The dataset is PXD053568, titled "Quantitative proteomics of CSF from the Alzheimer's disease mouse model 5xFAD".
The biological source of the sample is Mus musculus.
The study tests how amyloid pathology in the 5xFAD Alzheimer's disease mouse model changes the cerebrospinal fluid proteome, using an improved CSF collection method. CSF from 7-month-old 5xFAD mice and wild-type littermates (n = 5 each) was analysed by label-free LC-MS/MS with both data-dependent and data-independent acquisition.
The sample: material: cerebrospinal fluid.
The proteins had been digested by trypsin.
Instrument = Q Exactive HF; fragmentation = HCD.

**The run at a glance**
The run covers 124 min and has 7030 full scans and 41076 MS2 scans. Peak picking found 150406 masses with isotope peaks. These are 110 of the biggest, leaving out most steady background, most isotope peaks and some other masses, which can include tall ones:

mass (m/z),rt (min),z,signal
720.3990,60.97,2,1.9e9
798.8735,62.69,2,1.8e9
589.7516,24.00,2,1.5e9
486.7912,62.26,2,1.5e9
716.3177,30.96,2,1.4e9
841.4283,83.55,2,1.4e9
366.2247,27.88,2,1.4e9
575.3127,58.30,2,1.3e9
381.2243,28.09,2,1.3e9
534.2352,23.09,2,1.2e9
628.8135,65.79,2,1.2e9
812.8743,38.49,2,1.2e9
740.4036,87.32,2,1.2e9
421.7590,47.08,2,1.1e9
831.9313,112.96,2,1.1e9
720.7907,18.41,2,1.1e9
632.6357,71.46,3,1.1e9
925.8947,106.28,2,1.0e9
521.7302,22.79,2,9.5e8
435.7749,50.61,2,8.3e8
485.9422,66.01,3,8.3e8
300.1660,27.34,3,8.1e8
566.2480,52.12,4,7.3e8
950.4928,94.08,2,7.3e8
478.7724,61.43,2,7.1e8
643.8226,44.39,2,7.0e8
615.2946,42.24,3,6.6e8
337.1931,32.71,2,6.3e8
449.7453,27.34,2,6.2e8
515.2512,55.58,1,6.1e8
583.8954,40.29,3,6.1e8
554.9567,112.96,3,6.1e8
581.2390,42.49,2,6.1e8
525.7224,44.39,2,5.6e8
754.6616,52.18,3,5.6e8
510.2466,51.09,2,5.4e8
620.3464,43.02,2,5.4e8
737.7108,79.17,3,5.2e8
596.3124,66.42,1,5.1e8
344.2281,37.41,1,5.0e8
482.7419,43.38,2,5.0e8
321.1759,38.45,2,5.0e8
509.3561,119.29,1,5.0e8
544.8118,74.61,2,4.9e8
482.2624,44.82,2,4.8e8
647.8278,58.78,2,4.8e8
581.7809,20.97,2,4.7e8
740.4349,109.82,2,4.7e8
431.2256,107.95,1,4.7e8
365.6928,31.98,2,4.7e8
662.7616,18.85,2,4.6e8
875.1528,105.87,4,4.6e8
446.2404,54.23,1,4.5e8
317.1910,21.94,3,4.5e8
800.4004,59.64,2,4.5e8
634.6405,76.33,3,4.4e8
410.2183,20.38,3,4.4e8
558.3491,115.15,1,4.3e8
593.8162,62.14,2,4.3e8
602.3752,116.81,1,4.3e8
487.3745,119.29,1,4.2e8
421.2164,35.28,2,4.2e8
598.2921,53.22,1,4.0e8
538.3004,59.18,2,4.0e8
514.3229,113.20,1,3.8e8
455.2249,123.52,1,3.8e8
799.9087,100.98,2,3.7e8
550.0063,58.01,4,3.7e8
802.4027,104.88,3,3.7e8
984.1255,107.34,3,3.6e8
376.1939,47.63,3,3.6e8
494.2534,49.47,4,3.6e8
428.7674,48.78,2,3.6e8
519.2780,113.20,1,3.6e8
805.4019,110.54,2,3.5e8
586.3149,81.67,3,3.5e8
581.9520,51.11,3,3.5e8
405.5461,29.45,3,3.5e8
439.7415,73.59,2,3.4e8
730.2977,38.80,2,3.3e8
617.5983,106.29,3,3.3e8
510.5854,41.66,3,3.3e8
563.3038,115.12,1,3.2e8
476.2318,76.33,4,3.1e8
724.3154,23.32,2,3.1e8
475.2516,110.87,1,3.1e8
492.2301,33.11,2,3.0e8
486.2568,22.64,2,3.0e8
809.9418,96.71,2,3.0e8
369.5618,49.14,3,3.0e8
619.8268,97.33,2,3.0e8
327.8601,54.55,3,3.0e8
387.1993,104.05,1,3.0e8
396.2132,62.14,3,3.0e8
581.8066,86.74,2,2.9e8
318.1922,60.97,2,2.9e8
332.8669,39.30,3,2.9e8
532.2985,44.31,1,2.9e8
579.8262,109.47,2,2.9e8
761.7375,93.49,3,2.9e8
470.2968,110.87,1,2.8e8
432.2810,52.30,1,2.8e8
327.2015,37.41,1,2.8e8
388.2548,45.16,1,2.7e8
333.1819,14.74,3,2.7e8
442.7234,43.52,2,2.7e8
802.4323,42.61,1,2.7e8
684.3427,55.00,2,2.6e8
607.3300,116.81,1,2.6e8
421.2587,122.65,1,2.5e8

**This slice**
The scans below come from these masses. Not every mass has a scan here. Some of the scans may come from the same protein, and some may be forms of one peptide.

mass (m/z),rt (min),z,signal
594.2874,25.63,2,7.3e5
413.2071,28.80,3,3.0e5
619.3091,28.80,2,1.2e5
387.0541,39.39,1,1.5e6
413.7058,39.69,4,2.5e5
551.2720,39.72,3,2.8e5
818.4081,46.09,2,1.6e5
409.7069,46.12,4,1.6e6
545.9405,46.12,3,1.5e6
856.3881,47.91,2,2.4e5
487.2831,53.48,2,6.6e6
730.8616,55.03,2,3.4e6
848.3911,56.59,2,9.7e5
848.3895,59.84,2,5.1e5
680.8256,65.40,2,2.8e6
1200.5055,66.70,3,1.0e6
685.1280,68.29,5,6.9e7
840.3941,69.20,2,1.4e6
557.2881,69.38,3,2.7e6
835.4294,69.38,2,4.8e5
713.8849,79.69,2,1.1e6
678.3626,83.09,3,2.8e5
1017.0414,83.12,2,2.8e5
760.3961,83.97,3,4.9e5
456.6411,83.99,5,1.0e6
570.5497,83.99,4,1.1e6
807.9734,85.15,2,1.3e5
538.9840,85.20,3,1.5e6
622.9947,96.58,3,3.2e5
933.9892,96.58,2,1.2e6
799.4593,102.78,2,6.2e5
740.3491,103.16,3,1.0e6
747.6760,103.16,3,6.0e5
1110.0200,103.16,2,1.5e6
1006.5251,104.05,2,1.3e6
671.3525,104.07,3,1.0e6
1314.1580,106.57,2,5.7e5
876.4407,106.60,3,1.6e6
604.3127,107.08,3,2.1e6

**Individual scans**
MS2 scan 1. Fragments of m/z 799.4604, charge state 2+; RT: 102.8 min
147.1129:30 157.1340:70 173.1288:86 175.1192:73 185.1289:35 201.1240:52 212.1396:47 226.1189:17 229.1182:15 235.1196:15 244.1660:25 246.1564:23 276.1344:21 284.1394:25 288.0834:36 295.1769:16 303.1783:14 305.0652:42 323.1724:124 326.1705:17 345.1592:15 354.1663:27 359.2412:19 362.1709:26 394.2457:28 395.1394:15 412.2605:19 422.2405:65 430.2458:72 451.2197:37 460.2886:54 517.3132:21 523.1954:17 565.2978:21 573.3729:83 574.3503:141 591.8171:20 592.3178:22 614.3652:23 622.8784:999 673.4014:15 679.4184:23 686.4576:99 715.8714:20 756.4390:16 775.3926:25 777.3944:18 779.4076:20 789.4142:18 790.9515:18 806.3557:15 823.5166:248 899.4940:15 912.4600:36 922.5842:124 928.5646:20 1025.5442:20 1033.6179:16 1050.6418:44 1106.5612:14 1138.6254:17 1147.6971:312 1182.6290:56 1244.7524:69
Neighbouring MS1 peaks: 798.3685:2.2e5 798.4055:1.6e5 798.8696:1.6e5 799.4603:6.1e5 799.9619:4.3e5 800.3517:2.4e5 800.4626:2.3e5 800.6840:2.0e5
Interpretation: (-17.03)-QELPPQVHLLTLAR
Estimated confidence: 99%
Other contenders: n/a
From: Lysosomal alpha-mannosidase (Man2b1, O09159)
Fragment assignments:
157.13 → int(LA-CO)
175.12 → y1+
185.13 → int(LA)
226.12 → int(PQ)
246.16 → y2+
323.17 → int(PPQ)
326.17 → a3+
354.17 → b3+
359.24 → y3+
412.26 → y7++
422.24 → int(PPQV)
451.22 → b4+
460.29 → y4+
517.31 → y9-NH3++
573.37 → y5+
574.35 → y10++
614.37 → y11-NH3++
622.88 → y11++
679.42 → y12++
686.46 → y6+
775.39 → b7+
790.95 → parent-NH3++
823.52 → y7+
912.46 → b8+
922.58 → y8+
1025.54 → b9+
1033.62 → y9-NH3+
1050.64 → y9+
1138.63 → b10+
1147.70 → y10+
1244.75 → y11+

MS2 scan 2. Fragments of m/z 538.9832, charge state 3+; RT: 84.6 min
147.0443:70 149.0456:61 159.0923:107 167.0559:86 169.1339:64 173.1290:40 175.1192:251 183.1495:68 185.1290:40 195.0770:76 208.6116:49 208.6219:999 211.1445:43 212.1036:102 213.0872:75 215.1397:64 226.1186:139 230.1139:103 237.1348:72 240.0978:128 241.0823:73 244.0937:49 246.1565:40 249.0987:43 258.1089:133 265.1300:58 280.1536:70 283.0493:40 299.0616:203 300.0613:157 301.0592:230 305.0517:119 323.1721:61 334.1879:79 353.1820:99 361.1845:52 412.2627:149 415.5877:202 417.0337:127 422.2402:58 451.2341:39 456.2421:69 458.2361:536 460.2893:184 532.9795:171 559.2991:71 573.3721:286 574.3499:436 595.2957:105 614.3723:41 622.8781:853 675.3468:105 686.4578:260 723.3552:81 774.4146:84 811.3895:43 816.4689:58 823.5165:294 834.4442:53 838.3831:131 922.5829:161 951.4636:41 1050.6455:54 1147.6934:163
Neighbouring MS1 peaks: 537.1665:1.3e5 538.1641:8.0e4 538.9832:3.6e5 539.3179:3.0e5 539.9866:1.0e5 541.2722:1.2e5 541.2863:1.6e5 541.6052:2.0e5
Against scan 1, this peptide measures about 17.02 Da heavier. Shared peaks include scan 1's y6+, y7+, y7++, y8+, y9+, y10+, y10++ and y11++.
Interpretation: QELPPQVHLLTLAR
Estimated confidence: 99%
Other contenders: n/a
From: Lysosomal alpha-mannosidase (Man2b1, O09159)
Fragment assignments:
175.12 → y1+
183.15 → int(LP-CO)
185.13 → int(LA)
211.14 → int(LP)
215.14 → int(LT)
226.12 → int(PQ)
230.11 → a2+
237.13 → int(VH)
240.10 → b2-H2O+
241.08 → b2-NH3+
246.16 → y2+
258.11 → b2+
323.17 → int(PPQ)
353.18 → b3-H2O+
412.26 → y7++
415.59 → y11+++
422.24 → int(PPQV)
456.24 → b8-H2O++
460.29 → y4+
532.98 → parent-H2O+++
559.30 → int(PPQVH)
573.37 → y5+
574.35 → y10++
622.88 → y11++
675.35 → b6-H2O+
686.46 → y6+
774.41 → b7-H2O+
823.52 → y7+
922.58 → y8+
1050.65 → y9+
1147.69 → y10+

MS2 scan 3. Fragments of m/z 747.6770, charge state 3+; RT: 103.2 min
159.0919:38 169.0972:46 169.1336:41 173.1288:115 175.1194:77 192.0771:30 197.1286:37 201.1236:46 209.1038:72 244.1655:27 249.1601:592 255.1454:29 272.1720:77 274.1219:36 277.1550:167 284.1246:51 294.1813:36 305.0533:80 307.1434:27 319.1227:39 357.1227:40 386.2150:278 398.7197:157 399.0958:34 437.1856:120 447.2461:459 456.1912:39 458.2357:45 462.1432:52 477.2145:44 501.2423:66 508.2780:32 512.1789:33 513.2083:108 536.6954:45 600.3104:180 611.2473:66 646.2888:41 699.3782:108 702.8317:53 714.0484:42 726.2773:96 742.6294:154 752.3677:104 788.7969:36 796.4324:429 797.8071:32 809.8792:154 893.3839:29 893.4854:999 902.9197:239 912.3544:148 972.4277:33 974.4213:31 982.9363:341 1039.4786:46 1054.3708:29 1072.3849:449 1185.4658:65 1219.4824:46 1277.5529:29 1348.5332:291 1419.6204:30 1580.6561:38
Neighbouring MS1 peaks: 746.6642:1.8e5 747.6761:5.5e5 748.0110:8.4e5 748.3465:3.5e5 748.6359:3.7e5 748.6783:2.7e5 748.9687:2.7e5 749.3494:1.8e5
Interpretation: YLC(+57.02)WDVLC(+57.02)TDPPVVDNPR, carrying a sodium ion in place of a proton (+21.982 Da) at an undetermined site
Estimated confidence: 90%
Other contenders: n/a
From: Lysosomal alpha-mannosidase (Man2b1, O09159)
Fragment assignments:
159.09 → W immonium
169.13 → int(PV-CO)
175.12 → y1+
197.13 → int(PV)
249.16 → a2+
255.15 → y2-NH3+
272.17 → y2+
274.12 → int(LC(+57.02))
277.16 → b2+
294.18 → int(PPV)
386.22 → y3+
398.72 → y7++
399.10 → int(C(+57.02)TD(+21.98))
437.19 → b3+
447.25 → y8++
462.14 → int(C(+57.02)WD)
501.24 → y4+
508.28 → int(PPVVD)
512.18 → int(LC(+57.02)TD(+21.98))
600.31 → y5+
646.29 → y11++
699.38 → y6+
702.83 → y12++
752.37 → y13++
796.43 → y7+
809.88 → y14++
893.49 → y8+
902.92 → y15++
974.42 → y16-NH3++
982.94 → y16++
1039.48 → y17++
1348.53 → b10+

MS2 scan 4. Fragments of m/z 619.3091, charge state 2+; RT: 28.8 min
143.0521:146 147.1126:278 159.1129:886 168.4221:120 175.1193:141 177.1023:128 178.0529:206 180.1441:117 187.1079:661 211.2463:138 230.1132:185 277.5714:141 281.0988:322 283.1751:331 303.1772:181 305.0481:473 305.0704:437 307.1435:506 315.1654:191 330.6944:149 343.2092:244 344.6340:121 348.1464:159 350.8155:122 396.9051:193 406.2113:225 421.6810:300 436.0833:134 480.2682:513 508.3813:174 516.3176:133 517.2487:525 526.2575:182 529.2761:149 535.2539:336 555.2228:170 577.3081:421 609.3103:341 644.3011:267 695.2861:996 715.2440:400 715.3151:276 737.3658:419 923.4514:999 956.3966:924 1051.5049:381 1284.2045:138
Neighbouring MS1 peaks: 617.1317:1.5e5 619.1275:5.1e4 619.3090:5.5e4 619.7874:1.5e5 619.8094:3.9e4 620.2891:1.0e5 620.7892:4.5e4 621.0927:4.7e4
Interpretation: SVQWQEHRPA
Estimated confidence: 99%
Other contenders: n/a
From: Lysosomal alpha-mannosidase (Man2b1, O09159)
Fragment assignments:
159.11 → a2+
187.11 → b2+
315.17 → b3+
343.21 → y3+
480.27 → y4+
517.25 → b8-H2O++
526.26 → b8++
609.31 → y5+
737.37 → y6+
923.45 → y7+
1051.50 → b8+

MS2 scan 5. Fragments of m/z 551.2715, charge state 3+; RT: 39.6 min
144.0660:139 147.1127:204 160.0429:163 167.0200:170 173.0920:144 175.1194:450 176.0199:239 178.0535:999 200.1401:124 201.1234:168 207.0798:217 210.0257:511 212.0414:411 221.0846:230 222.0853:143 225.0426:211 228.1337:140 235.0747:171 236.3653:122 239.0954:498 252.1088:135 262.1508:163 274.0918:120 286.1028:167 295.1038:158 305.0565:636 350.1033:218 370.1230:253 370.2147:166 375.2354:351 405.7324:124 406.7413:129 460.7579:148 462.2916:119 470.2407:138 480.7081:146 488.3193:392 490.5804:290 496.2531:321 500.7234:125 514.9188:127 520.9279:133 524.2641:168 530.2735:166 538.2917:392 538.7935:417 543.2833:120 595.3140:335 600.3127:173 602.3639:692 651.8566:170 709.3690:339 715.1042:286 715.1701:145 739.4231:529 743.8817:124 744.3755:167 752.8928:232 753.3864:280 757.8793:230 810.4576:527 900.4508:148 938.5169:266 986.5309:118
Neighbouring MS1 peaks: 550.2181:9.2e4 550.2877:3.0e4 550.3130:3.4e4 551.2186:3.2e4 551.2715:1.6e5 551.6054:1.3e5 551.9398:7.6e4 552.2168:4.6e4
Interpretation: M(+15.99)SDLNHQAHNLLSR
Estimated confidence: 99%
Other contenders: n/a
From: Lysosomal alpha-mannosidase (Man2b1, O09159)
Fragment assignments:
175.12 → y1+
207.08 → a2+
235.07 → b2+
262.15 → y2+
286.10 → b3-CH4SO+
350.10 → b3+
370.21 → y6++
375.24 → y3+
405.73 → y7++
460.76 → y8-H2O++
488.32 → y4+
538.29 → y9++
538.79 → y9++ isotope
595.31 → y10++
602.36 → y5+
651.86 → y11++
709.37 → y12++
739.42 → y6+
743.88 → y13-H2O++
744.38 → y13-NH3++
752.89 → y13++
810.46 → y7+
938.52 → y8+

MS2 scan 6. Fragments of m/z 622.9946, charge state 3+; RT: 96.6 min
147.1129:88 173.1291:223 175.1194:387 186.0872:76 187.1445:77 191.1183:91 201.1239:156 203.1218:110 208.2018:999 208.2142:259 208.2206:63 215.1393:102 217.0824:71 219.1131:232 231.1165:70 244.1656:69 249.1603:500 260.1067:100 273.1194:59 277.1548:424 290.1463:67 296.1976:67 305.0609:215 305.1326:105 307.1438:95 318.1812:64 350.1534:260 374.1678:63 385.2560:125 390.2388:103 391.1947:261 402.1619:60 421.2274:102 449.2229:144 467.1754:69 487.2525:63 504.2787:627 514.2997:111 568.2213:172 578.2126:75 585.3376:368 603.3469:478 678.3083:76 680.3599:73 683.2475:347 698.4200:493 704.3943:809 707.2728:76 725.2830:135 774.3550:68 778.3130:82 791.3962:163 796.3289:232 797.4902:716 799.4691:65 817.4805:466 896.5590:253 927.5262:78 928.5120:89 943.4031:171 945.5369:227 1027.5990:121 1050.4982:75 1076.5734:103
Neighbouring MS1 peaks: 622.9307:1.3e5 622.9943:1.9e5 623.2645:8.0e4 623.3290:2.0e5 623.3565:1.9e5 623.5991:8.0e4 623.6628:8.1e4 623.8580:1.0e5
Interpretation: IYITDGQMQLTVLTDR
Estimated confidence: 99%
Other contenders: n/a
From: Lysosomal alpha-mannosidase (Man2b1, O09159)
Fragment assignments:
173.13 → int(TV-CO)
175.12 → y1+
186.09 → int(GQ)
187.14 → int(IT-CO)
201.12 → int(TV)
215.14 → int(IT)
217.08 → int(TD)
249.16 → a2+
260.11 → int(QM)
273.12 → y2-NH3+
277.15 → b2+
290.15 → y2+
374.17 → y3-NH3+
390.24 → b3+
391.19 → y3+
402.16 → int(TDGQ)
487.25 → y4-NH3+
504.28 → y4+
585.34 → y5-H2O+
603.35 → y5+
704.39 → y6+
791.40 → b7+
799.47 → y7-H2O+
817.48 → y7+
927.53 → y8-H2O+
928.51 → y8-NH3+
945.54 → y8+
1050.50 → b9+
1076.57 → y9+

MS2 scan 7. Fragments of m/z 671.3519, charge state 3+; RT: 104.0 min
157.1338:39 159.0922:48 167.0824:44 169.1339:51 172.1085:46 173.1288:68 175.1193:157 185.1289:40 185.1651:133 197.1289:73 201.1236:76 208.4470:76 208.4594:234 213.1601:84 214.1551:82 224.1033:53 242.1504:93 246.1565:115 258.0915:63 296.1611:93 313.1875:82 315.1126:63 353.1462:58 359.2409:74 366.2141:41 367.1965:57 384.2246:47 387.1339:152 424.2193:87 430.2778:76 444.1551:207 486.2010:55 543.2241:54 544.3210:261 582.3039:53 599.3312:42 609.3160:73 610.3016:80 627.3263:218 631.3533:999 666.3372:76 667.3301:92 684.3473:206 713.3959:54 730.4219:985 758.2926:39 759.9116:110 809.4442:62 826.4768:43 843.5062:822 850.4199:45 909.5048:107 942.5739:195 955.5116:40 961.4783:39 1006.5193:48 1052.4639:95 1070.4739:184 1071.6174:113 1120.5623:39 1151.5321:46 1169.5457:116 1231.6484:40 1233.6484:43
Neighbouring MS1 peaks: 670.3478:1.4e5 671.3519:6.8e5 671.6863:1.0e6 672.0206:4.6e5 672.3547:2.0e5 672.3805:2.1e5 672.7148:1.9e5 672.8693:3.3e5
Interpretation: QLAAGWGPC(+57.02)EVLVSNALAR
Estimated confidence: 99%
Other contenders: n/a
From: Lysosomal alpha-mannosidase (Man2b1, O09159)
Fragment assignments:
157.13 → int(LA-CO)
159.09 → W immonium
175.12 → y1+
185.13 → int(LA)
185.17 → int(VL-CO)
213.16 → int(VL)
214.16 → a2+
242.15 → b2+
246.16 → y2+
258.09 → int(PC(+57.02))
296.16 → b3-NH3+
313.19 → b3+
315.11 → int(GPC(+57.02))
359.24 → y3+
366.21 → b4-H2O+
367.20 → b4-NH3+
384.22 → b4+
387.13 → int(PC(+57.02)E)
424.22 → b5-NH3+
430.28 → y4+
444.16 → int(GPC(+57.02)E)
486.20 → int(PC(+57.02)EV)
544.32 → y5+
599.33 → a6+
609.32 → b6-H2O+
610.30 → b6-NH3+
627.33 → b6+
631.35 → y6+
666.34 → b7-H2O+
684.35 → b7+
713.40 → y7-NH3+
730.42 → y7+
826.48 → y8-NH3+
843.51 → y8+
942.57 → y9+
1006.52 → parent++
1052.46 → b10-H2O+
1070.47 → b10+
1071.62 → y10+
1151.53 → b11-H2O+
1169.55 → b11+
1231.65 → y11+

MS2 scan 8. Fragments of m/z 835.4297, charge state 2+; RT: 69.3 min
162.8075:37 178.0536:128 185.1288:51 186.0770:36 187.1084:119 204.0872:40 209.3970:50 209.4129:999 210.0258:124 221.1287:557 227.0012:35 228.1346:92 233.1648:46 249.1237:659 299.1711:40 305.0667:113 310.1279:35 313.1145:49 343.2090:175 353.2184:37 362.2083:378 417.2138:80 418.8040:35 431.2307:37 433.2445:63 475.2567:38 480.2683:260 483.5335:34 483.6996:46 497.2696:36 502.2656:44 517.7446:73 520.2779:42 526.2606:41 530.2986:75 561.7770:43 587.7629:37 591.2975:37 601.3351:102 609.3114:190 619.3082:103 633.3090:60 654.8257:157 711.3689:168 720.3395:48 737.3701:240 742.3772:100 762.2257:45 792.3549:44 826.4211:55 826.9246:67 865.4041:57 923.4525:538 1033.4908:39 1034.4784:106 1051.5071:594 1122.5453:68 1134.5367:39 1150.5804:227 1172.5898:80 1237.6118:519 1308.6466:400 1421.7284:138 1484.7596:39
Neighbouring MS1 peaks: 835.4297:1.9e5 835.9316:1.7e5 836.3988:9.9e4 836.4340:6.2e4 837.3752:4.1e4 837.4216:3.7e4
Compared with scan 4, this peptide measures about 432.24 Da heavier. Recurring here: scan 4's y3+, y4+, y5+, y6+ and y7+. Shifted by that mass, divided by the ion's charge: scan 4's b8++ to 742.38 (b12++ here).
Interpretation: TFLASVQWQEHRPA
Estimated confidence: 99%
Other contenders: n/a
From: Lysosomal alpha-mannosidase (Man2b1, O09159)
Fragment assignments:
185.13 → int(LA)
187.11 → y2+
221.13 → a2+
228.13 → int(VQ)
249.12 → b2+
343.21 → y3+
362.21 → b3+
433.24 → b4+
480.27 → y4+
502.27 → b5-H2O+
517.74 → y8-NH3++
520.28 → b5+
526.26 → y8++
591.30 → y5-H2O+
601.34 → b6-H2O+
609.31 → y5+
619.31 → y10++
654.83 → y11++
711.37 → y12++
720.34 → y6-NH3+
737.37 → y6+
742.38 → b12++
826.42 → parent-H2O++
826.92 → parent-H2O++ isotope
923.45 → y7+
1033.49 → y8-H2O+
1034.48 → y8-NH3+
1051.51 → y8+
1150.58 → y9+
1237.61 → y10+
1308.65 → y11+
1421.73 → y12+

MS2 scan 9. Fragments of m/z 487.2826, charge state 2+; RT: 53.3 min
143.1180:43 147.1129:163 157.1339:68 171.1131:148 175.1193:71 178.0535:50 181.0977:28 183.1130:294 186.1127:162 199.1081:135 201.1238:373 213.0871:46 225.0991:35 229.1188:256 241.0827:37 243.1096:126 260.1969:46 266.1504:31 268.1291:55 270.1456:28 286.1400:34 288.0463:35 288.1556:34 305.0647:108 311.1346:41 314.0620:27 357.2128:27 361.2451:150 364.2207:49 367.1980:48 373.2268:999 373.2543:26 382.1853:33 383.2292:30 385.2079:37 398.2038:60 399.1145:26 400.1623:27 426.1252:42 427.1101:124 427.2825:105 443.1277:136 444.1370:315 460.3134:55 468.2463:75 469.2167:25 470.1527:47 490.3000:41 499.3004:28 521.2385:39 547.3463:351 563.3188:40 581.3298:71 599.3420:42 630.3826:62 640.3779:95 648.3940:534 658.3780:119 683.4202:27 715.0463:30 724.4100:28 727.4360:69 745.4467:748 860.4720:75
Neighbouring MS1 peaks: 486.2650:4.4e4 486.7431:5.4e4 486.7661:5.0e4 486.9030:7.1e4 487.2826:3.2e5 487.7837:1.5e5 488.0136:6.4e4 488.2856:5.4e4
Interpretation: LDPTSVTLK
Estimated confidence: 99%
Other contenders: n/a
From: Lysosomal alpha-mannosidase (Man2b1, O09159)
Fragment assignments:
147.11 → y1+
171.11 → int(PT-CO)
181.10 → int(PT-H2O)
199.11 → int(PT)
201.12 → a2+
213.09 → int(DP)
229.12 → b2+
260.20 → y2+
268.13 → int(PTS-H2O)
270.15 → int(TSV-H2O)
286.14 → int(PTS)
288.16 → int(TSV)
361.25 → y3+
364.22 → y7-H2O++
373.23 → y7++
385.21 → int(PTSV)
460.31 → y4+
547.35 → y5+
599.34 → int(PTSVTL)
630.38 → y6-H2O+
648.39 → y6+
727.44 → y7-H2O+
745.45 → y7+
860.47 → y8+

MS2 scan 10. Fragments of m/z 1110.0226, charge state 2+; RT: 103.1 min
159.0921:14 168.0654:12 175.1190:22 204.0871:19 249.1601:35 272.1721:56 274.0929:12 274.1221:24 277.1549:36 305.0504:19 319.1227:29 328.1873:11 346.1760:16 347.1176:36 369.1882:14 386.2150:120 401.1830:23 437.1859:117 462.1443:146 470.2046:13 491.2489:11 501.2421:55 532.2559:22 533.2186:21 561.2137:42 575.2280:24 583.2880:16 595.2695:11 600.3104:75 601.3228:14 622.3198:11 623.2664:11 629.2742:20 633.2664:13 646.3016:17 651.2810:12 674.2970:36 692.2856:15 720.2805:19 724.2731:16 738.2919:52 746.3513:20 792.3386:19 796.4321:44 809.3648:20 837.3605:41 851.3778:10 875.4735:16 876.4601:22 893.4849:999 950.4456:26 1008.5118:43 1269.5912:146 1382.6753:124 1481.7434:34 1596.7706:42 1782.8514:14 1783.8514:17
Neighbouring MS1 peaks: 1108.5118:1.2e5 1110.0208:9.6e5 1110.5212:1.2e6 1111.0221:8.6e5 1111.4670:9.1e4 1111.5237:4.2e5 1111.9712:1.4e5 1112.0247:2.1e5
Against scan 3, this peptide measures about 21.98 Da lighter. The peaks in common include that scan's b3+, y1+, y2+, y3+, y4+, y5+, y7+ and y8+.
Interpretation: YLC(+57.02)WDVLC(+57.02)TDPPVVDNPR
Estimated confidence: 99%
Other contenders: n/a
From: Lysosomal alpha-mannosidase (Man2b1, O09159)
Fragment assignments:
159.09 → W immonium
175.12 → y1+
249.16 → a2+
272.17 → y2+
274.12 → int(LC(+57.02))
277.15 → b2+
319.12 → int(C(+57.02)W-CO)
328.19 → int(DVL)
347.12 → int(C(+57.02)W)
369.19 → y3-NH3+
386.22 → y3+
401.18 → int(WDV)
437.19 → b3+
462.14 → int(C(+57.02)WD)
501.24 → y4+
561.21 → int(C(+57.02)WDV)
575.23 → int(LC(+57.02)WD)
583.29 → y5-NH3+
595.27 → a4+
600.31 → y5+
622.32 → int(PPVVDN)
623.27 → b4+
720.28 → b5-H2O+
738.29 → b5+
796.43 → y7+
809.36 → a6+
837.36 → b6+
875.47 → y8-H2O+
876.46 → y8-NH3+
893.48 → y8+
950.45 → b7+
1008.51 → y9+
1269.59 → y11+
1382.68 → y12+
1481.74 → y13+
1596.77 → y14+
1782.85 → y15+
1783.85 → y15+ isotope

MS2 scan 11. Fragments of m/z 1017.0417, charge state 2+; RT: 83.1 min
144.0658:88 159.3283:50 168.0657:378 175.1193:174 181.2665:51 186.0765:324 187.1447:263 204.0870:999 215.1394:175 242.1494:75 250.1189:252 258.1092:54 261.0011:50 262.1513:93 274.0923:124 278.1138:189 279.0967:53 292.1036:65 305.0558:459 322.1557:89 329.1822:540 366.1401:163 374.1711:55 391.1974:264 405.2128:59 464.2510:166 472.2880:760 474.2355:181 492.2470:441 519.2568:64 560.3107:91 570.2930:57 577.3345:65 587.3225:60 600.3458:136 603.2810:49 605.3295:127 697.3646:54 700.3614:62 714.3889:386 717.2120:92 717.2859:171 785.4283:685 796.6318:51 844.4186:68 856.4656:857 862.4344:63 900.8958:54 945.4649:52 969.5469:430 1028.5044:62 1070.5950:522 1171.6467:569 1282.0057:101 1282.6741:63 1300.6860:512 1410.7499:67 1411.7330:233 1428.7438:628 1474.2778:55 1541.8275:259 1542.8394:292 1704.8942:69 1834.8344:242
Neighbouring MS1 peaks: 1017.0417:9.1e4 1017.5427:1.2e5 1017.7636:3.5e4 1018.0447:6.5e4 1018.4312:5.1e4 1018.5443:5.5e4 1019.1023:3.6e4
Interpretation: TINYLQETTLAANQPLSR
Estimated confidence: 99%
Other contenders: n/a
From: Lysosomal alpha-mannosidase (Man2b1, O09159)
Fragment assignments:
175.12 → y1+
187.14 → a2+
215.14 → b2+
242.15 → int(LQ)
250.12 → int(NY-CO)
258.11 → int(QE)
262.15 → y2+
278.11 → int(NY)
329.18 → b3+
391.20 → int(INY)
405.21 → int(YLQ)
464.25 → a4+
472.29 → y4+
474.24 → b4-H2O+
492.25 → b4+
519.26 → int(NYLQ)
577.33 → a5+
587.32 → b5-H2O+
600.35 → y5+
605.33 → b5+
697.36 → y6-NH3+
714.39 → y6+
785.43 → y7+
844.42 → b7-H2O+
856.47 → y8+
862.43 → b7+
945.46 → b8-H2O+
969.55 → y9+
1070.60 → y10+
1171.65 → y11+
1282.67 → y12-H2O+
1300.69 → y12+
1428.74 → y13+
1541.83 → y14+
1542.84 → y14+ isotope
1704.89 → y15+

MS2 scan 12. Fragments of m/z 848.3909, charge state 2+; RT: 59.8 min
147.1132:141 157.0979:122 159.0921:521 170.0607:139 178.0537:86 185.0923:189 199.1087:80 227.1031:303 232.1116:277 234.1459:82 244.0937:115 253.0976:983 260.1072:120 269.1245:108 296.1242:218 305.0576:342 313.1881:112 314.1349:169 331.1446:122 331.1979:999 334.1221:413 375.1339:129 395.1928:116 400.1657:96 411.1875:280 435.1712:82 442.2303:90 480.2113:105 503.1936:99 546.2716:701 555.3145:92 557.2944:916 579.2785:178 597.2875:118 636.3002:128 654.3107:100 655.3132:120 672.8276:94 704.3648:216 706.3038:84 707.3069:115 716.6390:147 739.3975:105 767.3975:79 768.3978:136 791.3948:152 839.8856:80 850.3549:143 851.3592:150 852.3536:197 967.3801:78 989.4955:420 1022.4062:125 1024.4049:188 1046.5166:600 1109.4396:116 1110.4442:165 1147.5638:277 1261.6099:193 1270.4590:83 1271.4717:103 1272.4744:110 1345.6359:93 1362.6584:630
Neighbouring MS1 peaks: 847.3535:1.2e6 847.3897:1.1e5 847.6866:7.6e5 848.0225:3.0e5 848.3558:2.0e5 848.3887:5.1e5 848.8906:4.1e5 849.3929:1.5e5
Interpretation: WM(+15.99)TNTGPTSFPEPSK
Estimated confidence: 99%
Other contenders: n/a
From: a variant or close relative of Lysosomal alpha-mannosidase (Man2b1, O09159)
Fragment assignments:
147.11 → y1+
157.10 → int(PS-CO)
159.09 → W immonium
185.09 → int(PS)
199.11 → int(PT)
227.10 → int(PE)
234.15 → y2+
296.12 → int(EPS-H2O)
313.19 → y3-H2O+
314.13 → int(EPS)
331.20 → y3+
334.12 → b2+
411.19 → int(PEPS)
435.17 → b3+
442.23 → y4-H2O+
557.29 → y5+
672.83 → y13-H2O++
704.36 → y6+
791.39 → y7+
989.50 → y9+
1046.52 → y10+
1147.56 → y11+
1261.61 → y12+
1345.64 → y13-NH3+
1362.66 → y13+

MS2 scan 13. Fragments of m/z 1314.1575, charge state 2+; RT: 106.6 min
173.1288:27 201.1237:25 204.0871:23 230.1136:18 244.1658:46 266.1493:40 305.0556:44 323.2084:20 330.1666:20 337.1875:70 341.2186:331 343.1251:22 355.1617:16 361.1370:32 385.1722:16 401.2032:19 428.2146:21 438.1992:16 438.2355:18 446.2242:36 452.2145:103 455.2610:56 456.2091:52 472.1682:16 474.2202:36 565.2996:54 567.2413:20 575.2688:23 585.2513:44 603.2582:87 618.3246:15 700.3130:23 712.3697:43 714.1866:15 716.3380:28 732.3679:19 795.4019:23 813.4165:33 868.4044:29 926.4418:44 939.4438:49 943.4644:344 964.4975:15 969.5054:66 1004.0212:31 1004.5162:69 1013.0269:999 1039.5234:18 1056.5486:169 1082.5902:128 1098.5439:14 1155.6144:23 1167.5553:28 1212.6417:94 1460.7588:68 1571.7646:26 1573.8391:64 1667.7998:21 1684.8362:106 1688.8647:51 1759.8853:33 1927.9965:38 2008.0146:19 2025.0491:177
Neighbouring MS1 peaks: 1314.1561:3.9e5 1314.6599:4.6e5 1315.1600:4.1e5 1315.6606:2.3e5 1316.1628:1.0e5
Interpretation: ASDSLEPPAADLFTGVLPNNYNPPK
Estimated confidence: 99%
Other contenders: n/a
From: Lysosomal alpha-mannosidase (Man2b1, O09159)
Fragment assignments:
173.13 → int(SL-CO)
201.12 → int(SL)
244.17 → y2+
266.15 → int(PPA)
323.21 → y3-H2O+
330.17 → int(SLE)
337.19 → int(PPAA)
341.22 → y3+
343.13 → b4-H2O+
355.16 → int(PAAD)
361.14 → b4+
438.24 → y4-NH3+
446.22 → a5+
452.21 → int(PPAAD)
455.26 → y4+
456.21 → b5-H2O+
474.22 → b5+
565.30 → int(PPAADL)
575.27 → a6+
585.25 → b6-H2O+
603.26 → b6+
618.32 → y5+
700.31 → b7+
732.37 → y6+
868.40 → b9+
926.44 → y8-NH3+
939.44 → b10+
943.46 → y8+
964.50 → y18++
1004.02 → y19-H2O++
1004.52 → y19-NH3++
1013.03 → y19++
1039.52 → y9-NH3+
1056.55 → y9+
1155.61 → y10+
1167.56 → b12+
1212.64 → y11+
1460.76 → y13+
1571.76 → b16+
1573.84 → y14+
1684.84 → b17+
1688.86 → y15+
1928.00 → y18+
2008.01 → y19-NH3+
2025.05 → y19+

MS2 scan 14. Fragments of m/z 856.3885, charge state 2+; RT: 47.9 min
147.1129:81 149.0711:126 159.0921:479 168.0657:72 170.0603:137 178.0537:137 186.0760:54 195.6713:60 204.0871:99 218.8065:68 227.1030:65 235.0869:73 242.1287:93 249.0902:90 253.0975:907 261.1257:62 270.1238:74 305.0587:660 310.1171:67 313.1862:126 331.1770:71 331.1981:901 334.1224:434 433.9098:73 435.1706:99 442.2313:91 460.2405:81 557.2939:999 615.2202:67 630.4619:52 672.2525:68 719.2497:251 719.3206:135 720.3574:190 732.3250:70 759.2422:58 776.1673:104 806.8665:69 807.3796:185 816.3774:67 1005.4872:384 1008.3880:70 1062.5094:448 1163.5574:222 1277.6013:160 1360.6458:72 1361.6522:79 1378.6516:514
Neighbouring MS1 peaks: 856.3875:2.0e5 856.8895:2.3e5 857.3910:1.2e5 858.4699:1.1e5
Interpretation: WM(+15.99)TNTGPTSYPEPSK
Estimated confidence: 99%
Other contenders: n/a
From: Lysosomal alpha-mannosidase (Man2b1, O09159)
Fragment assignments:
147.11 → y1+
159.09 → W immonium
227.10 → int(PE)
249.09 → int(M(+15.99)T)
261.13 → int(YP)
270.12 → b2-CH4SO+
313.19 → y3-H2O+
331.20 → y3+
334.12 → b2+
435.17 → b3+
442.23 → y4-H2O+
460.24 → y4+
557.29 → y5+
720.36 → y6+
1005.49 → y9+
1062.51 → y10+
1163.56 → y11+
1277.60 → y12+
1360.65 → y13-H2O+
1361.65 → y13-H2O+ isotope
1378.65 → y13+

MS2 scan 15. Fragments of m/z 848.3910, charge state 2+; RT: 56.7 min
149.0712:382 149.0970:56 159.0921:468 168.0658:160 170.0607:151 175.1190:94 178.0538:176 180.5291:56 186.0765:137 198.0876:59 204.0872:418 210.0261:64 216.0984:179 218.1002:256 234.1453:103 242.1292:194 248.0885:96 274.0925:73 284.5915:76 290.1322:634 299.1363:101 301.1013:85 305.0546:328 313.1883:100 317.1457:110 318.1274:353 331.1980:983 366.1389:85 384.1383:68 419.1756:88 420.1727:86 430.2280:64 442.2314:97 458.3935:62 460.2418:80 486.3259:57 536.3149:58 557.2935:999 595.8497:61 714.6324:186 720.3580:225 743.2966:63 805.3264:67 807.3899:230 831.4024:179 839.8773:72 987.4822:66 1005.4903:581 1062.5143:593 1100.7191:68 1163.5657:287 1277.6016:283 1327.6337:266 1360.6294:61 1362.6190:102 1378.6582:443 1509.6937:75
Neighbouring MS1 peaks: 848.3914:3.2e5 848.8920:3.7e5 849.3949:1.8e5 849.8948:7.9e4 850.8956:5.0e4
Compared with scan 14, this peptide measures about 16.00 Da lighter. Shared peaks include that scan's y4+, y5+, y6+, y9+, y10+, y11+, y12+ and y13+. Moved by the same mass: that scan's b2+ to 318.13, b3+ to 419.18.
Interpretation: WMTNTGPTSYPEPSK
Estimated confidence: 99%
Other contenders: n/a
From: Lysosomal alpha-mannosidase (Man2b1, O09159)
Fragment assignments:
159.09 → W immonium
198.09 → int(TN-H2O)
216.10 → int(TN)
234.15 → y2+
290.13 → a2+
299.14 → int(TNT-H2O)
313.19 → y3-H2O+
317.15 → int(TNT)
318.13 → b2+
331.20 → y3+
419.18 → b3+
442.23 → y4-H2O+
460.24 → y4+
557.29 → y5+
720.36 → y6+
807.39 → y7+
839.88 → parent-NH3++
987.48 → y9-H2O+
1005.49 → y9+
1062.51 → y10+
1163.57 → y11+
1277.60 → y12+
1360.63 → y13-H2O+
1378.66 → y13+
1509.69 → y14+

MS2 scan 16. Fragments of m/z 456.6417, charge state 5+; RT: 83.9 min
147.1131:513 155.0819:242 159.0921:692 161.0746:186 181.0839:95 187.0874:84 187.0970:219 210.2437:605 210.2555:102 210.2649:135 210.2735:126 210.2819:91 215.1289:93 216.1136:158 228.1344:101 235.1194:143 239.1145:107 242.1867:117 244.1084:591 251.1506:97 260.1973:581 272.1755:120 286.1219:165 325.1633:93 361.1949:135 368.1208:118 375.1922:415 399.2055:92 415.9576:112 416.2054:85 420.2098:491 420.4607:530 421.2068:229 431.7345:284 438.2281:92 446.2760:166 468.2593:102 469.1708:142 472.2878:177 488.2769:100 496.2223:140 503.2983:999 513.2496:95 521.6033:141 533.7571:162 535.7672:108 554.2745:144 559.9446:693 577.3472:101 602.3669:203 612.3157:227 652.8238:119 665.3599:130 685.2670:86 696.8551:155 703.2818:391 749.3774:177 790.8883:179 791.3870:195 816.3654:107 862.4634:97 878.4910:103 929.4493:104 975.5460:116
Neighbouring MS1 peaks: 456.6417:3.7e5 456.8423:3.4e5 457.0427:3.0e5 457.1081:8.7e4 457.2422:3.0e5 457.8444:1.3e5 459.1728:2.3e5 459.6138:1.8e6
Interpretation: PGMLNVHLLPHTHDDVGWLK
Estimated confidence: 99%
Other contenders: n/a
From: Lysosomal alpha-mannosidase (Man2b1, O09159)
Fragment assignments:
147.11 → y1+
155.08 → b2+
159.09 → W immonium
215.13 → y3-NH3++
216.11 → int(GW-CO)
228.13 → int(LN)
235.12 → int(PH)
239.11 → int(HT)
242.19 → y2-H2O+
244.11 → int(GW)
251.15 → int(HL)
260.20 → y2+
286.12 → b3+
368.12 → int(HDD)
375.19 → b7++
399.21 → b4+
431.73 → b8++
446.28 → y3+
469.17 → int(THDD)
488.28 → b9++
496.22 → b5-NH3+
503.30 → y4+
513.25 → b5+
521.60 → b14+++
535.77 → y9++
559.94 → b15+++
602.37 → y5+
612.32 → b6+
652.82 → y11++
665.36 → y17+++
703.28 → int(PHTHDD)
749.38 → b7+
862.46 → b8+
975.55 → b9+

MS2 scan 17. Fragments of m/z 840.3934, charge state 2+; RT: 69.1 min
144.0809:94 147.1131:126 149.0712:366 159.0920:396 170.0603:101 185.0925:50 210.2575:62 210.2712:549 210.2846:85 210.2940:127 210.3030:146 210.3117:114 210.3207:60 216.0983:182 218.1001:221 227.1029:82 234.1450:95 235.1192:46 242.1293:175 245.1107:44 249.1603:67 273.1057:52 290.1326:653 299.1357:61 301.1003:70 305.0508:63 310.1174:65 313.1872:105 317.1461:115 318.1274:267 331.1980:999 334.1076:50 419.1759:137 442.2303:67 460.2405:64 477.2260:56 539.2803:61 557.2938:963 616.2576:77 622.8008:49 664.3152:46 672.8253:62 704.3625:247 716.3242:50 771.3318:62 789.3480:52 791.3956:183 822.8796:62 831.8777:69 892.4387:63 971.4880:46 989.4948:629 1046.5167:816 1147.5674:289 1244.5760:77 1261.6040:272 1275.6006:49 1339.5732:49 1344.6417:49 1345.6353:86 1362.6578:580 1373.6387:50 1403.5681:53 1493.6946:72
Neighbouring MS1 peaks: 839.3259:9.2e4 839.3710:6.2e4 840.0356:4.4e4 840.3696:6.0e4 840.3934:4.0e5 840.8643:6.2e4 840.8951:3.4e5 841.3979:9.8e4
Compared with scan 12, the neutral mass is about 15.99 Da lighter. Recurring here: that scan's y5+, y6+, y7+, y9+, y10+, y11+, y12+ and y13+. Shifted by that mass: that scan's b2+ to 318.13, b3+ to 419.18.
Interpretation: WMTNTGPTSFPEPSK
Estimated confidence: 99%
Other contenders: n/a
From: a variant or close relative of Lysosomal alpha-mannosidase (Man2b1, O09159)
Fragment assignments:
147.11 → y1+
159.09 → W immonium
185.09 → int(PS)
216.10 → int(TN)
227.10 → int(PE)
234.15 → y2+
290.13 → a2+
299.14 → int(TNT-H2O)
313.19 → y3-H2O+
317.15 → int(TNT)
318.13 → b2+
331.20 → y3+
419.18 → b3+
442.23 → y4-H2O+
460.24 → y4+
539.28 → y5-H2O+
557.29 → y5+
616.26 → b5-H2O+
672.83 → y13-H2O++
704.36 → y6+
791.40 → y7+
831.88 → parent-NH3++
892.44 → y8+
971.49 → y9-H2O+
989.49 → y9+
1046.52 → y10+
1147.57 → y11+
1244.58 → y12-NH3+
1261.60 → y12+
1344.64 → y13-H2O+
1345.64 → y13-NH3+
1362.66 → y13+
1493.69 → y14+

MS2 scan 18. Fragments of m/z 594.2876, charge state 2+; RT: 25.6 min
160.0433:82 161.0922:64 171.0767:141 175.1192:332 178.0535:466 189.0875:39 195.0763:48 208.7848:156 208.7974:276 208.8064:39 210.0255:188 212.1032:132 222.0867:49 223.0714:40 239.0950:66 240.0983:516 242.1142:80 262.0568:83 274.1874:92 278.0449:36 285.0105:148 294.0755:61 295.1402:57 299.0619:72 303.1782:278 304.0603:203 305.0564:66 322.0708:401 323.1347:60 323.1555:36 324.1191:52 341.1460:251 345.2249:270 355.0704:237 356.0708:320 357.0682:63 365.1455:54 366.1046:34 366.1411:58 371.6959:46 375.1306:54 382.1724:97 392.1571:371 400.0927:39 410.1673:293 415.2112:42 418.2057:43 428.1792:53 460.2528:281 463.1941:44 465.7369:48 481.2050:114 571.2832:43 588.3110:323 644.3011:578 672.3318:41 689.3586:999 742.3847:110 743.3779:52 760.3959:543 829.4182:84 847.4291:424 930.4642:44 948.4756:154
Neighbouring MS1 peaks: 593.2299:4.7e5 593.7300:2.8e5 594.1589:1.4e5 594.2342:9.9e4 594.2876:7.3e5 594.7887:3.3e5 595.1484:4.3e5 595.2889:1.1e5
Interpretation: (-17.03)-QQTSATQDAVR
Estimated confidence: 99%
Other contenders: n/a
From: Lysosomal alpha-mannosidase (Man2b1, O09159)
Fragment assignments:
161.09 → int(TS-CO)
171.08 → int(TS-H2O)
175.12 → y1+
189.09 → int(TS)
212.10 → a2+
222.09 → b2-H2O+
223.07 → b2-NH3+
240.10 → b2+
274.19 → y2+
323.13 → b3-H2O+
324.12 → b3-NH3+
341.15 → b3+
345.22 → y3+
371.70 → y7-H2O++
410.17 → b4-H2O+
415.21 → y8-H2O++
428.18 → b4+
460.25 → y4+
465.74 → y9-H2O++
481.21 → b5-H2O+
571.28 → y5-NH3+
588.31 → y5+
672.33 → y6-NH3+
689.36 → y6+
742.38 → y7-H2O+
760.40 → y7+
829.42 → y8-H2O+
847.43 → y8+
930.46 → y9-H2O+
948.48 → y9+

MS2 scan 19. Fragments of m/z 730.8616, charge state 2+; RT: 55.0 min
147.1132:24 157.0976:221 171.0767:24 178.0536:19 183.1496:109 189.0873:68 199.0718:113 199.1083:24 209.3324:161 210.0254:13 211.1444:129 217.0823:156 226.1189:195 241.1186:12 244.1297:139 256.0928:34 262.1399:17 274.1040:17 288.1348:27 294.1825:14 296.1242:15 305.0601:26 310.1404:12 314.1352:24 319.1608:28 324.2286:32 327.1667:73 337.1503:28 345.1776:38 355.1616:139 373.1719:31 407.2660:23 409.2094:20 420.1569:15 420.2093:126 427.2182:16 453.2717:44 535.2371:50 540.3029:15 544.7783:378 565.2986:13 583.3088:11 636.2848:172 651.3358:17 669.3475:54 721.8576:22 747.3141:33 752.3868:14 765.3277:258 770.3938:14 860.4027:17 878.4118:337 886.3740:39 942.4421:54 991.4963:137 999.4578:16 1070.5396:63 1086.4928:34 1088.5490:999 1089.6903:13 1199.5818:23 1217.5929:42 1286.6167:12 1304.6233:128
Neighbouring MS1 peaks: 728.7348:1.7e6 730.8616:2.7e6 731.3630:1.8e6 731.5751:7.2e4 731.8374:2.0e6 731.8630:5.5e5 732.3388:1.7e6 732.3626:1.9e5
Interpretation: GVSEPLLETDTGDK
Estimated confidence: 99%
Other contenders: n/a
From: Lysosomal alpha-mannosidase (Man2b1, O09159)
Fragment assignments:
147.11 → y1+
157.10 → b2+
183.15 → int(PL-CO)
189.09 → int(SE-CO)
199.07 → int(SE-H2O)
211.14 → int(PL)
217.08 → int(SE)
226.12 → b3-H2O+
244.13 → b3+
256.09 → int(DTG-H2O)
262.14 → y2+
274.10 → int(DTG)
296.12 → int(SEP-H2O)
314.14 → int(SEP)
319.16 → y3+
324.23 → int(PLL)
345.18 → a4+
355.16 → b4-H2O+
373.17 → b4+
420.21 → y4+
427.22 → int(SEPL)
453.27 → int(EPLL)
535.24 → y5+
544.78 → y10++
565.30 → b6-H2O+
583.31 → b6+
636.28 → y6+
669.35 → int(PLLETD)
721.86 → parent-H2O++
747.31 → y7-H2O+
765.33 → y7+
860.40 → y8-H2O+
878.41 → y8+
991.50 → y9+
1070.54 → y10-H2O+
1088.55 → y10+
1199.58 → b12+
1217.59 → y11+
1286.62 → y12-H2O+
1304.62 → y12+

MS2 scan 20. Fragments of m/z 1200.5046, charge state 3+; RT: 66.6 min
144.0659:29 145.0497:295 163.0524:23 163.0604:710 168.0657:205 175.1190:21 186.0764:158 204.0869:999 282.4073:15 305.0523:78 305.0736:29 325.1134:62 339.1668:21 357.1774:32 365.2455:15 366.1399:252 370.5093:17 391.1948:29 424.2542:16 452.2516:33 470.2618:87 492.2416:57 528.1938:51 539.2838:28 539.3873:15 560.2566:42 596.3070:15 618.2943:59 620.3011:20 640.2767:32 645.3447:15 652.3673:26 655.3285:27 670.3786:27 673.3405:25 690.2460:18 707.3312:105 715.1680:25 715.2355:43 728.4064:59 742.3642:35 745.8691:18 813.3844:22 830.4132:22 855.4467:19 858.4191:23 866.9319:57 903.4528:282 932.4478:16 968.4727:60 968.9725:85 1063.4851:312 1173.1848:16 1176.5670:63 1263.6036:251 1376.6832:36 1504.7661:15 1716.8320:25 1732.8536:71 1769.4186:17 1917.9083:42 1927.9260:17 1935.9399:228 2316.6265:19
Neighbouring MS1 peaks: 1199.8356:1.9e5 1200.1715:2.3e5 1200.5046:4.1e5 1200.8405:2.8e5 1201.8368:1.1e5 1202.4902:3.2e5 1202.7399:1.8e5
Interpretation: ELN(+1864.63)ISIC(+57.02)PVSQTSER isolated at M+2
Estimated confidence: 90%
Other contenders: n/a
From: Lysosomal alpha-mannosidase (Man2b1, O09159)
Fragment assignments:
144.07 → HexNAc fragment oxonium
168.07 → HexNAc-2H2O oxonium
175.12 → y1+
186.08 → HexNAc-H2O oxonium
204.09 → HexNAc oxonium
339.17 → b3-H2O+
357.18 → b3+
366.14 → HexHexNAc oxonium
391.19 → y3+
452.25 → b4-H2O+
470.26 → b4+
492.24 → y4+
528.19 → Hex2HexNAc oxonium
539.28 → b5-H2O+
620.30 → y5+
652.37 → b6-H2O+
670.38 → b6+
707.33 → y6+
745.87 → y13++
813.38 → b7-NH3+
830.41 → b7+
866.93 → Y0++
903.45 → y8+
968.47 → Y1++
968.97 → Y1++ isotope
1063.49 → y9+
1176.57 → y10+
1263.60 → y11+
1376.68 → y12+
1732.85 → Y0+
1935.94 → Y1+

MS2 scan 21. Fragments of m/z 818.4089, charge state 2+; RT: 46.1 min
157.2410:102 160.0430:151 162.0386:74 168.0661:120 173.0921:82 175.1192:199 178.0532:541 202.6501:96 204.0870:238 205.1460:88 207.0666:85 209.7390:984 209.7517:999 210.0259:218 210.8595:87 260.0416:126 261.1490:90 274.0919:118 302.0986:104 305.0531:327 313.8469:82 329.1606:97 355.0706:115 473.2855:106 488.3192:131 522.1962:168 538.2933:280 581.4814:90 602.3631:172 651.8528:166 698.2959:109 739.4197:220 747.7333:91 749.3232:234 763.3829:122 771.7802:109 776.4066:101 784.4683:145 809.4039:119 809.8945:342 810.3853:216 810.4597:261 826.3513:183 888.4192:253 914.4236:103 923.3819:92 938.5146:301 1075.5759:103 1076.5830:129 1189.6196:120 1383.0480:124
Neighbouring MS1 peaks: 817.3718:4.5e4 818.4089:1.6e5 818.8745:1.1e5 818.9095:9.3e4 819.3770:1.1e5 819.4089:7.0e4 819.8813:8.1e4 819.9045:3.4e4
Relative to scan 5, this peptide measures about 15.99 Da lighter. Shared peaks include that scan's y1+, y4+, y5+, y6+, y7+, y8+, y9++ and y11++.
Interpretation: MSDLNHQAHNLLSR
Estimated confidence: 99%
Other contenders: n/a
From: Lysosomal alpha-mannosidase (Man2b1, O09159)
Fragment assignments:
175.12 → y1+
488.32 → y4+
538.29 → y9++
602.36 → y5+
651.85 → y11++
698.30 → b6+
739.42 → y6+
809.40 → parent-H2O++
809.89 → parent-NH3++
810.46 → y7+
826.35 → b7+
938.51 → y8+
1075.58 → y9+
1076.58 → y9+ isotope
1189.62 → y10+

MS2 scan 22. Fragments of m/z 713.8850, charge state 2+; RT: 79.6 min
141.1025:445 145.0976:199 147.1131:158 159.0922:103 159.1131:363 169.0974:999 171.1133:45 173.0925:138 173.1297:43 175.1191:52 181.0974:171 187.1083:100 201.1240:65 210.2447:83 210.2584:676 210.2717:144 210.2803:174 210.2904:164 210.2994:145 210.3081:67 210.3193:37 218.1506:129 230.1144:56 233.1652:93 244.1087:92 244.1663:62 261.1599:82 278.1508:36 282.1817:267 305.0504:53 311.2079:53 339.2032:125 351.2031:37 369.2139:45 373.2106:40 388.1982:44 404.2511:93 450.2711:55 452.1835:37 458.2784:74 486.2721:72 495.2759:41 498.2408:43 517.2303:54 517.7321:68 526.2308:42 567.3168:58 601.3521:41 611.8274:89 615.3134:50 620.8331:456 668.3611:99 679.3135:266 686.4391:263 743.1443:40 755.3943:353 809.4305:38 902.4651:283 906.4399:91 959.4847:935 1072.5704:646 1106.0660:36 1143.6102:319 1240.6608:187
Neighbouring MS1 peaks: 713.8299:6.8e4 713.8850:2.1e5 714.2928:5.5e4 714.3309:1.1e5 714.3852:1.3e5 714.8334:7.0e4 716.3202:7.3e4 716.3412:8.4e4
Interpretation: SVPALGFSTYSVAK
Estimated confidence: 99%
Other contenders: n/a
From: Lysosomal alpha-mannosidase (Man2b1, O09159)
Fragment assignments:
147.11 → y1+
159.11 → a2+
169.10 → b2-H2O+
171.11 → int(LG)
187.11 → b2+
201.12 → y2-NH3+
218.15 → y2+
282.18 → int(PAL)
339.20 → int(PALG)
404.25 → y4+
450.27 → b5-H2O+
486.27 → int(PALGF)
567.32 → y5+
611.83 → y12-H2O++
620.83 → y12++
668.36 → y6+
755.39 → y7+
902.47 → y8+
959.48 → y9+
1072.57 → y10+
1143.61 → y11+
1240.66 → y12+

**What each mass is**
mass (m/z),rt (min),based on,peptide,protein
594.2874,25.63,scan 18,(-17.03)-QQTSATQDAVR,Man2b1
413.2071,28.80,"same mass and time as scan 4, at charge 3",SVQWQEHRPA,Man2b1
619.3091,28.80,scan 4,SVQWQEHRPA,Man2b1
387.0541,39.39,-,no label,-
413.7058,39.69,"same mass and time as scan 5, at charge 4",M(+15.99)SDLNHQAHNLLSR,Man2b1
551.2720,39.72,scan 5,M(+15.99)SDLNHQAHNLLSR,Man2b1
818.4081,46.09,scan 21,MSDLNHQAHNLLSR,Man2b1
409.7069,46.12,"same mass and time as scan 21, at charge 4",MSDLNHQAHNLLSR,Man2b1
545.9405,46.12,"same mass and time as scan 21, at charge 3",MSDLNHQAHNLLSR,Man2b1
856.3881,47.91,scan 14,WM(+15.99)TNTGPTSYPEPSK,Man2b1
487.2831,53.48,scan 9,LDPTSVTLK,Man2b1
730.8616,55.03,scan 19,GVSEPLLETDTGDK,Man2b1
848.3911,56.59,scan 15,WMTNTGPTSYPEPSK,Man2b1
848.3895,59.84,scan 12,WM(+15.99)TNTGPTSFPEPSK,a variant or close relative of Man2b1
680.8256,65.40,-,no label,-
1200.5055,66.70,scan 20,ELN(+1864.63)ISIC(+57.02)PVSQTSER isolated at M+2,Man2b1
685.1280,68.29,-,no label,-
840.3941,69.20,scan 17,WMTNTGPTSFPEPSK,a variant or close relative of Man2b1
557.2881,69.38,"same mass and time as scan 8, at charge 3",TFLASVQWQEHRPA,Man2b1
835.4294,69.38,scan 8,TFLASVQWQEHRPA,Man2b1
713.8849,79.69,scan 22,SVPALGFSTYSVAK,Man2b1
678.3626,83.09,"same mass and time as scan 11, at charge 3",TINYLQETTLAANQPLSR,Man2b1
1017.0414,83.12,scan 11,TINYLQETTLAANQPLSR,Man2b1
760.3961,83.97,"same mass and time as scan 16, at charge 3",PGMLNVHLLPHTHDDVGWLK,Man2b1
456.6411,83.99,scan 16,PGMLNVHLLPHTHDDVGWLK,Man2b1
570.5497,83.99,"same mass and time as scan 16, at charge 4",PGMLNVHLLPHTHDDVGWLK,Man2b1
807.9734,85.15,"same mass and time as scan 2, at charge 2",QELPPQVHLLTLAR,Man2b1
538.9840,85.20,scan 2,QELPPQVHLLTLAR,Man2b1
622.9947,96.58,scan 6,IYITDGQMQLTVLTDR,Man2b1
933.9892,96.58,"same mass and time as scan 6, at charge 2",IYITDGQMQLTVLTDR,Man2b1
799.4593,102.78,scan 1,(-17.03)-QELPPQVHLLTLAR,Man2b1
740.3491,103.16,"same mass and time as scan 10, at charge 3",YLC(+57.02)WDVLC(+57.02)TDPPVVDNPR,Man2b1
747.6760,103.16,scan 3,"YLC(+57.02)WDVLC(+57.02)TDPPVVDNPR and a sodium ion in place of a proton (+21.982 Da), position not fixed by the fragments",Man2b1
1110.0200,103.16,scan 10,YLC(+57.02)WDVLC(+57.02)TDPPVVDNPR,Man2b1
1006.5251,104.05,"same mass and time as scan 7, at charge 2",QLAAGWGPC(+57.02)EVLVSNALAR,Man2b1
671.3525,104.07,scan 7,QLAAGWGPC(+57.02)EVLVSNALAR,Man2b1
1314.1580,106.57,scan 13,ASDSLEPPAADLFTGVLPNNYNPPK,Man2b1
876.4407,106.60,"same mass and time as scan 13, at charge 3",ASDSLEPPAADLFTGVLPNNYNPPK,Man2b1
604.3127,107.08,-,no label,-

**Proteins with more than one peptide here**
- Scans 1, 2, 3, 4, 5, 6, 7, 8, 9, 10, 11, 12, 13, 14, 15, 16, 17, 18, 19, 20, 21 and 22: 17 peptides of Lysosomal alpha-mannosidase (Man2b1, O09159) or of its close relatives.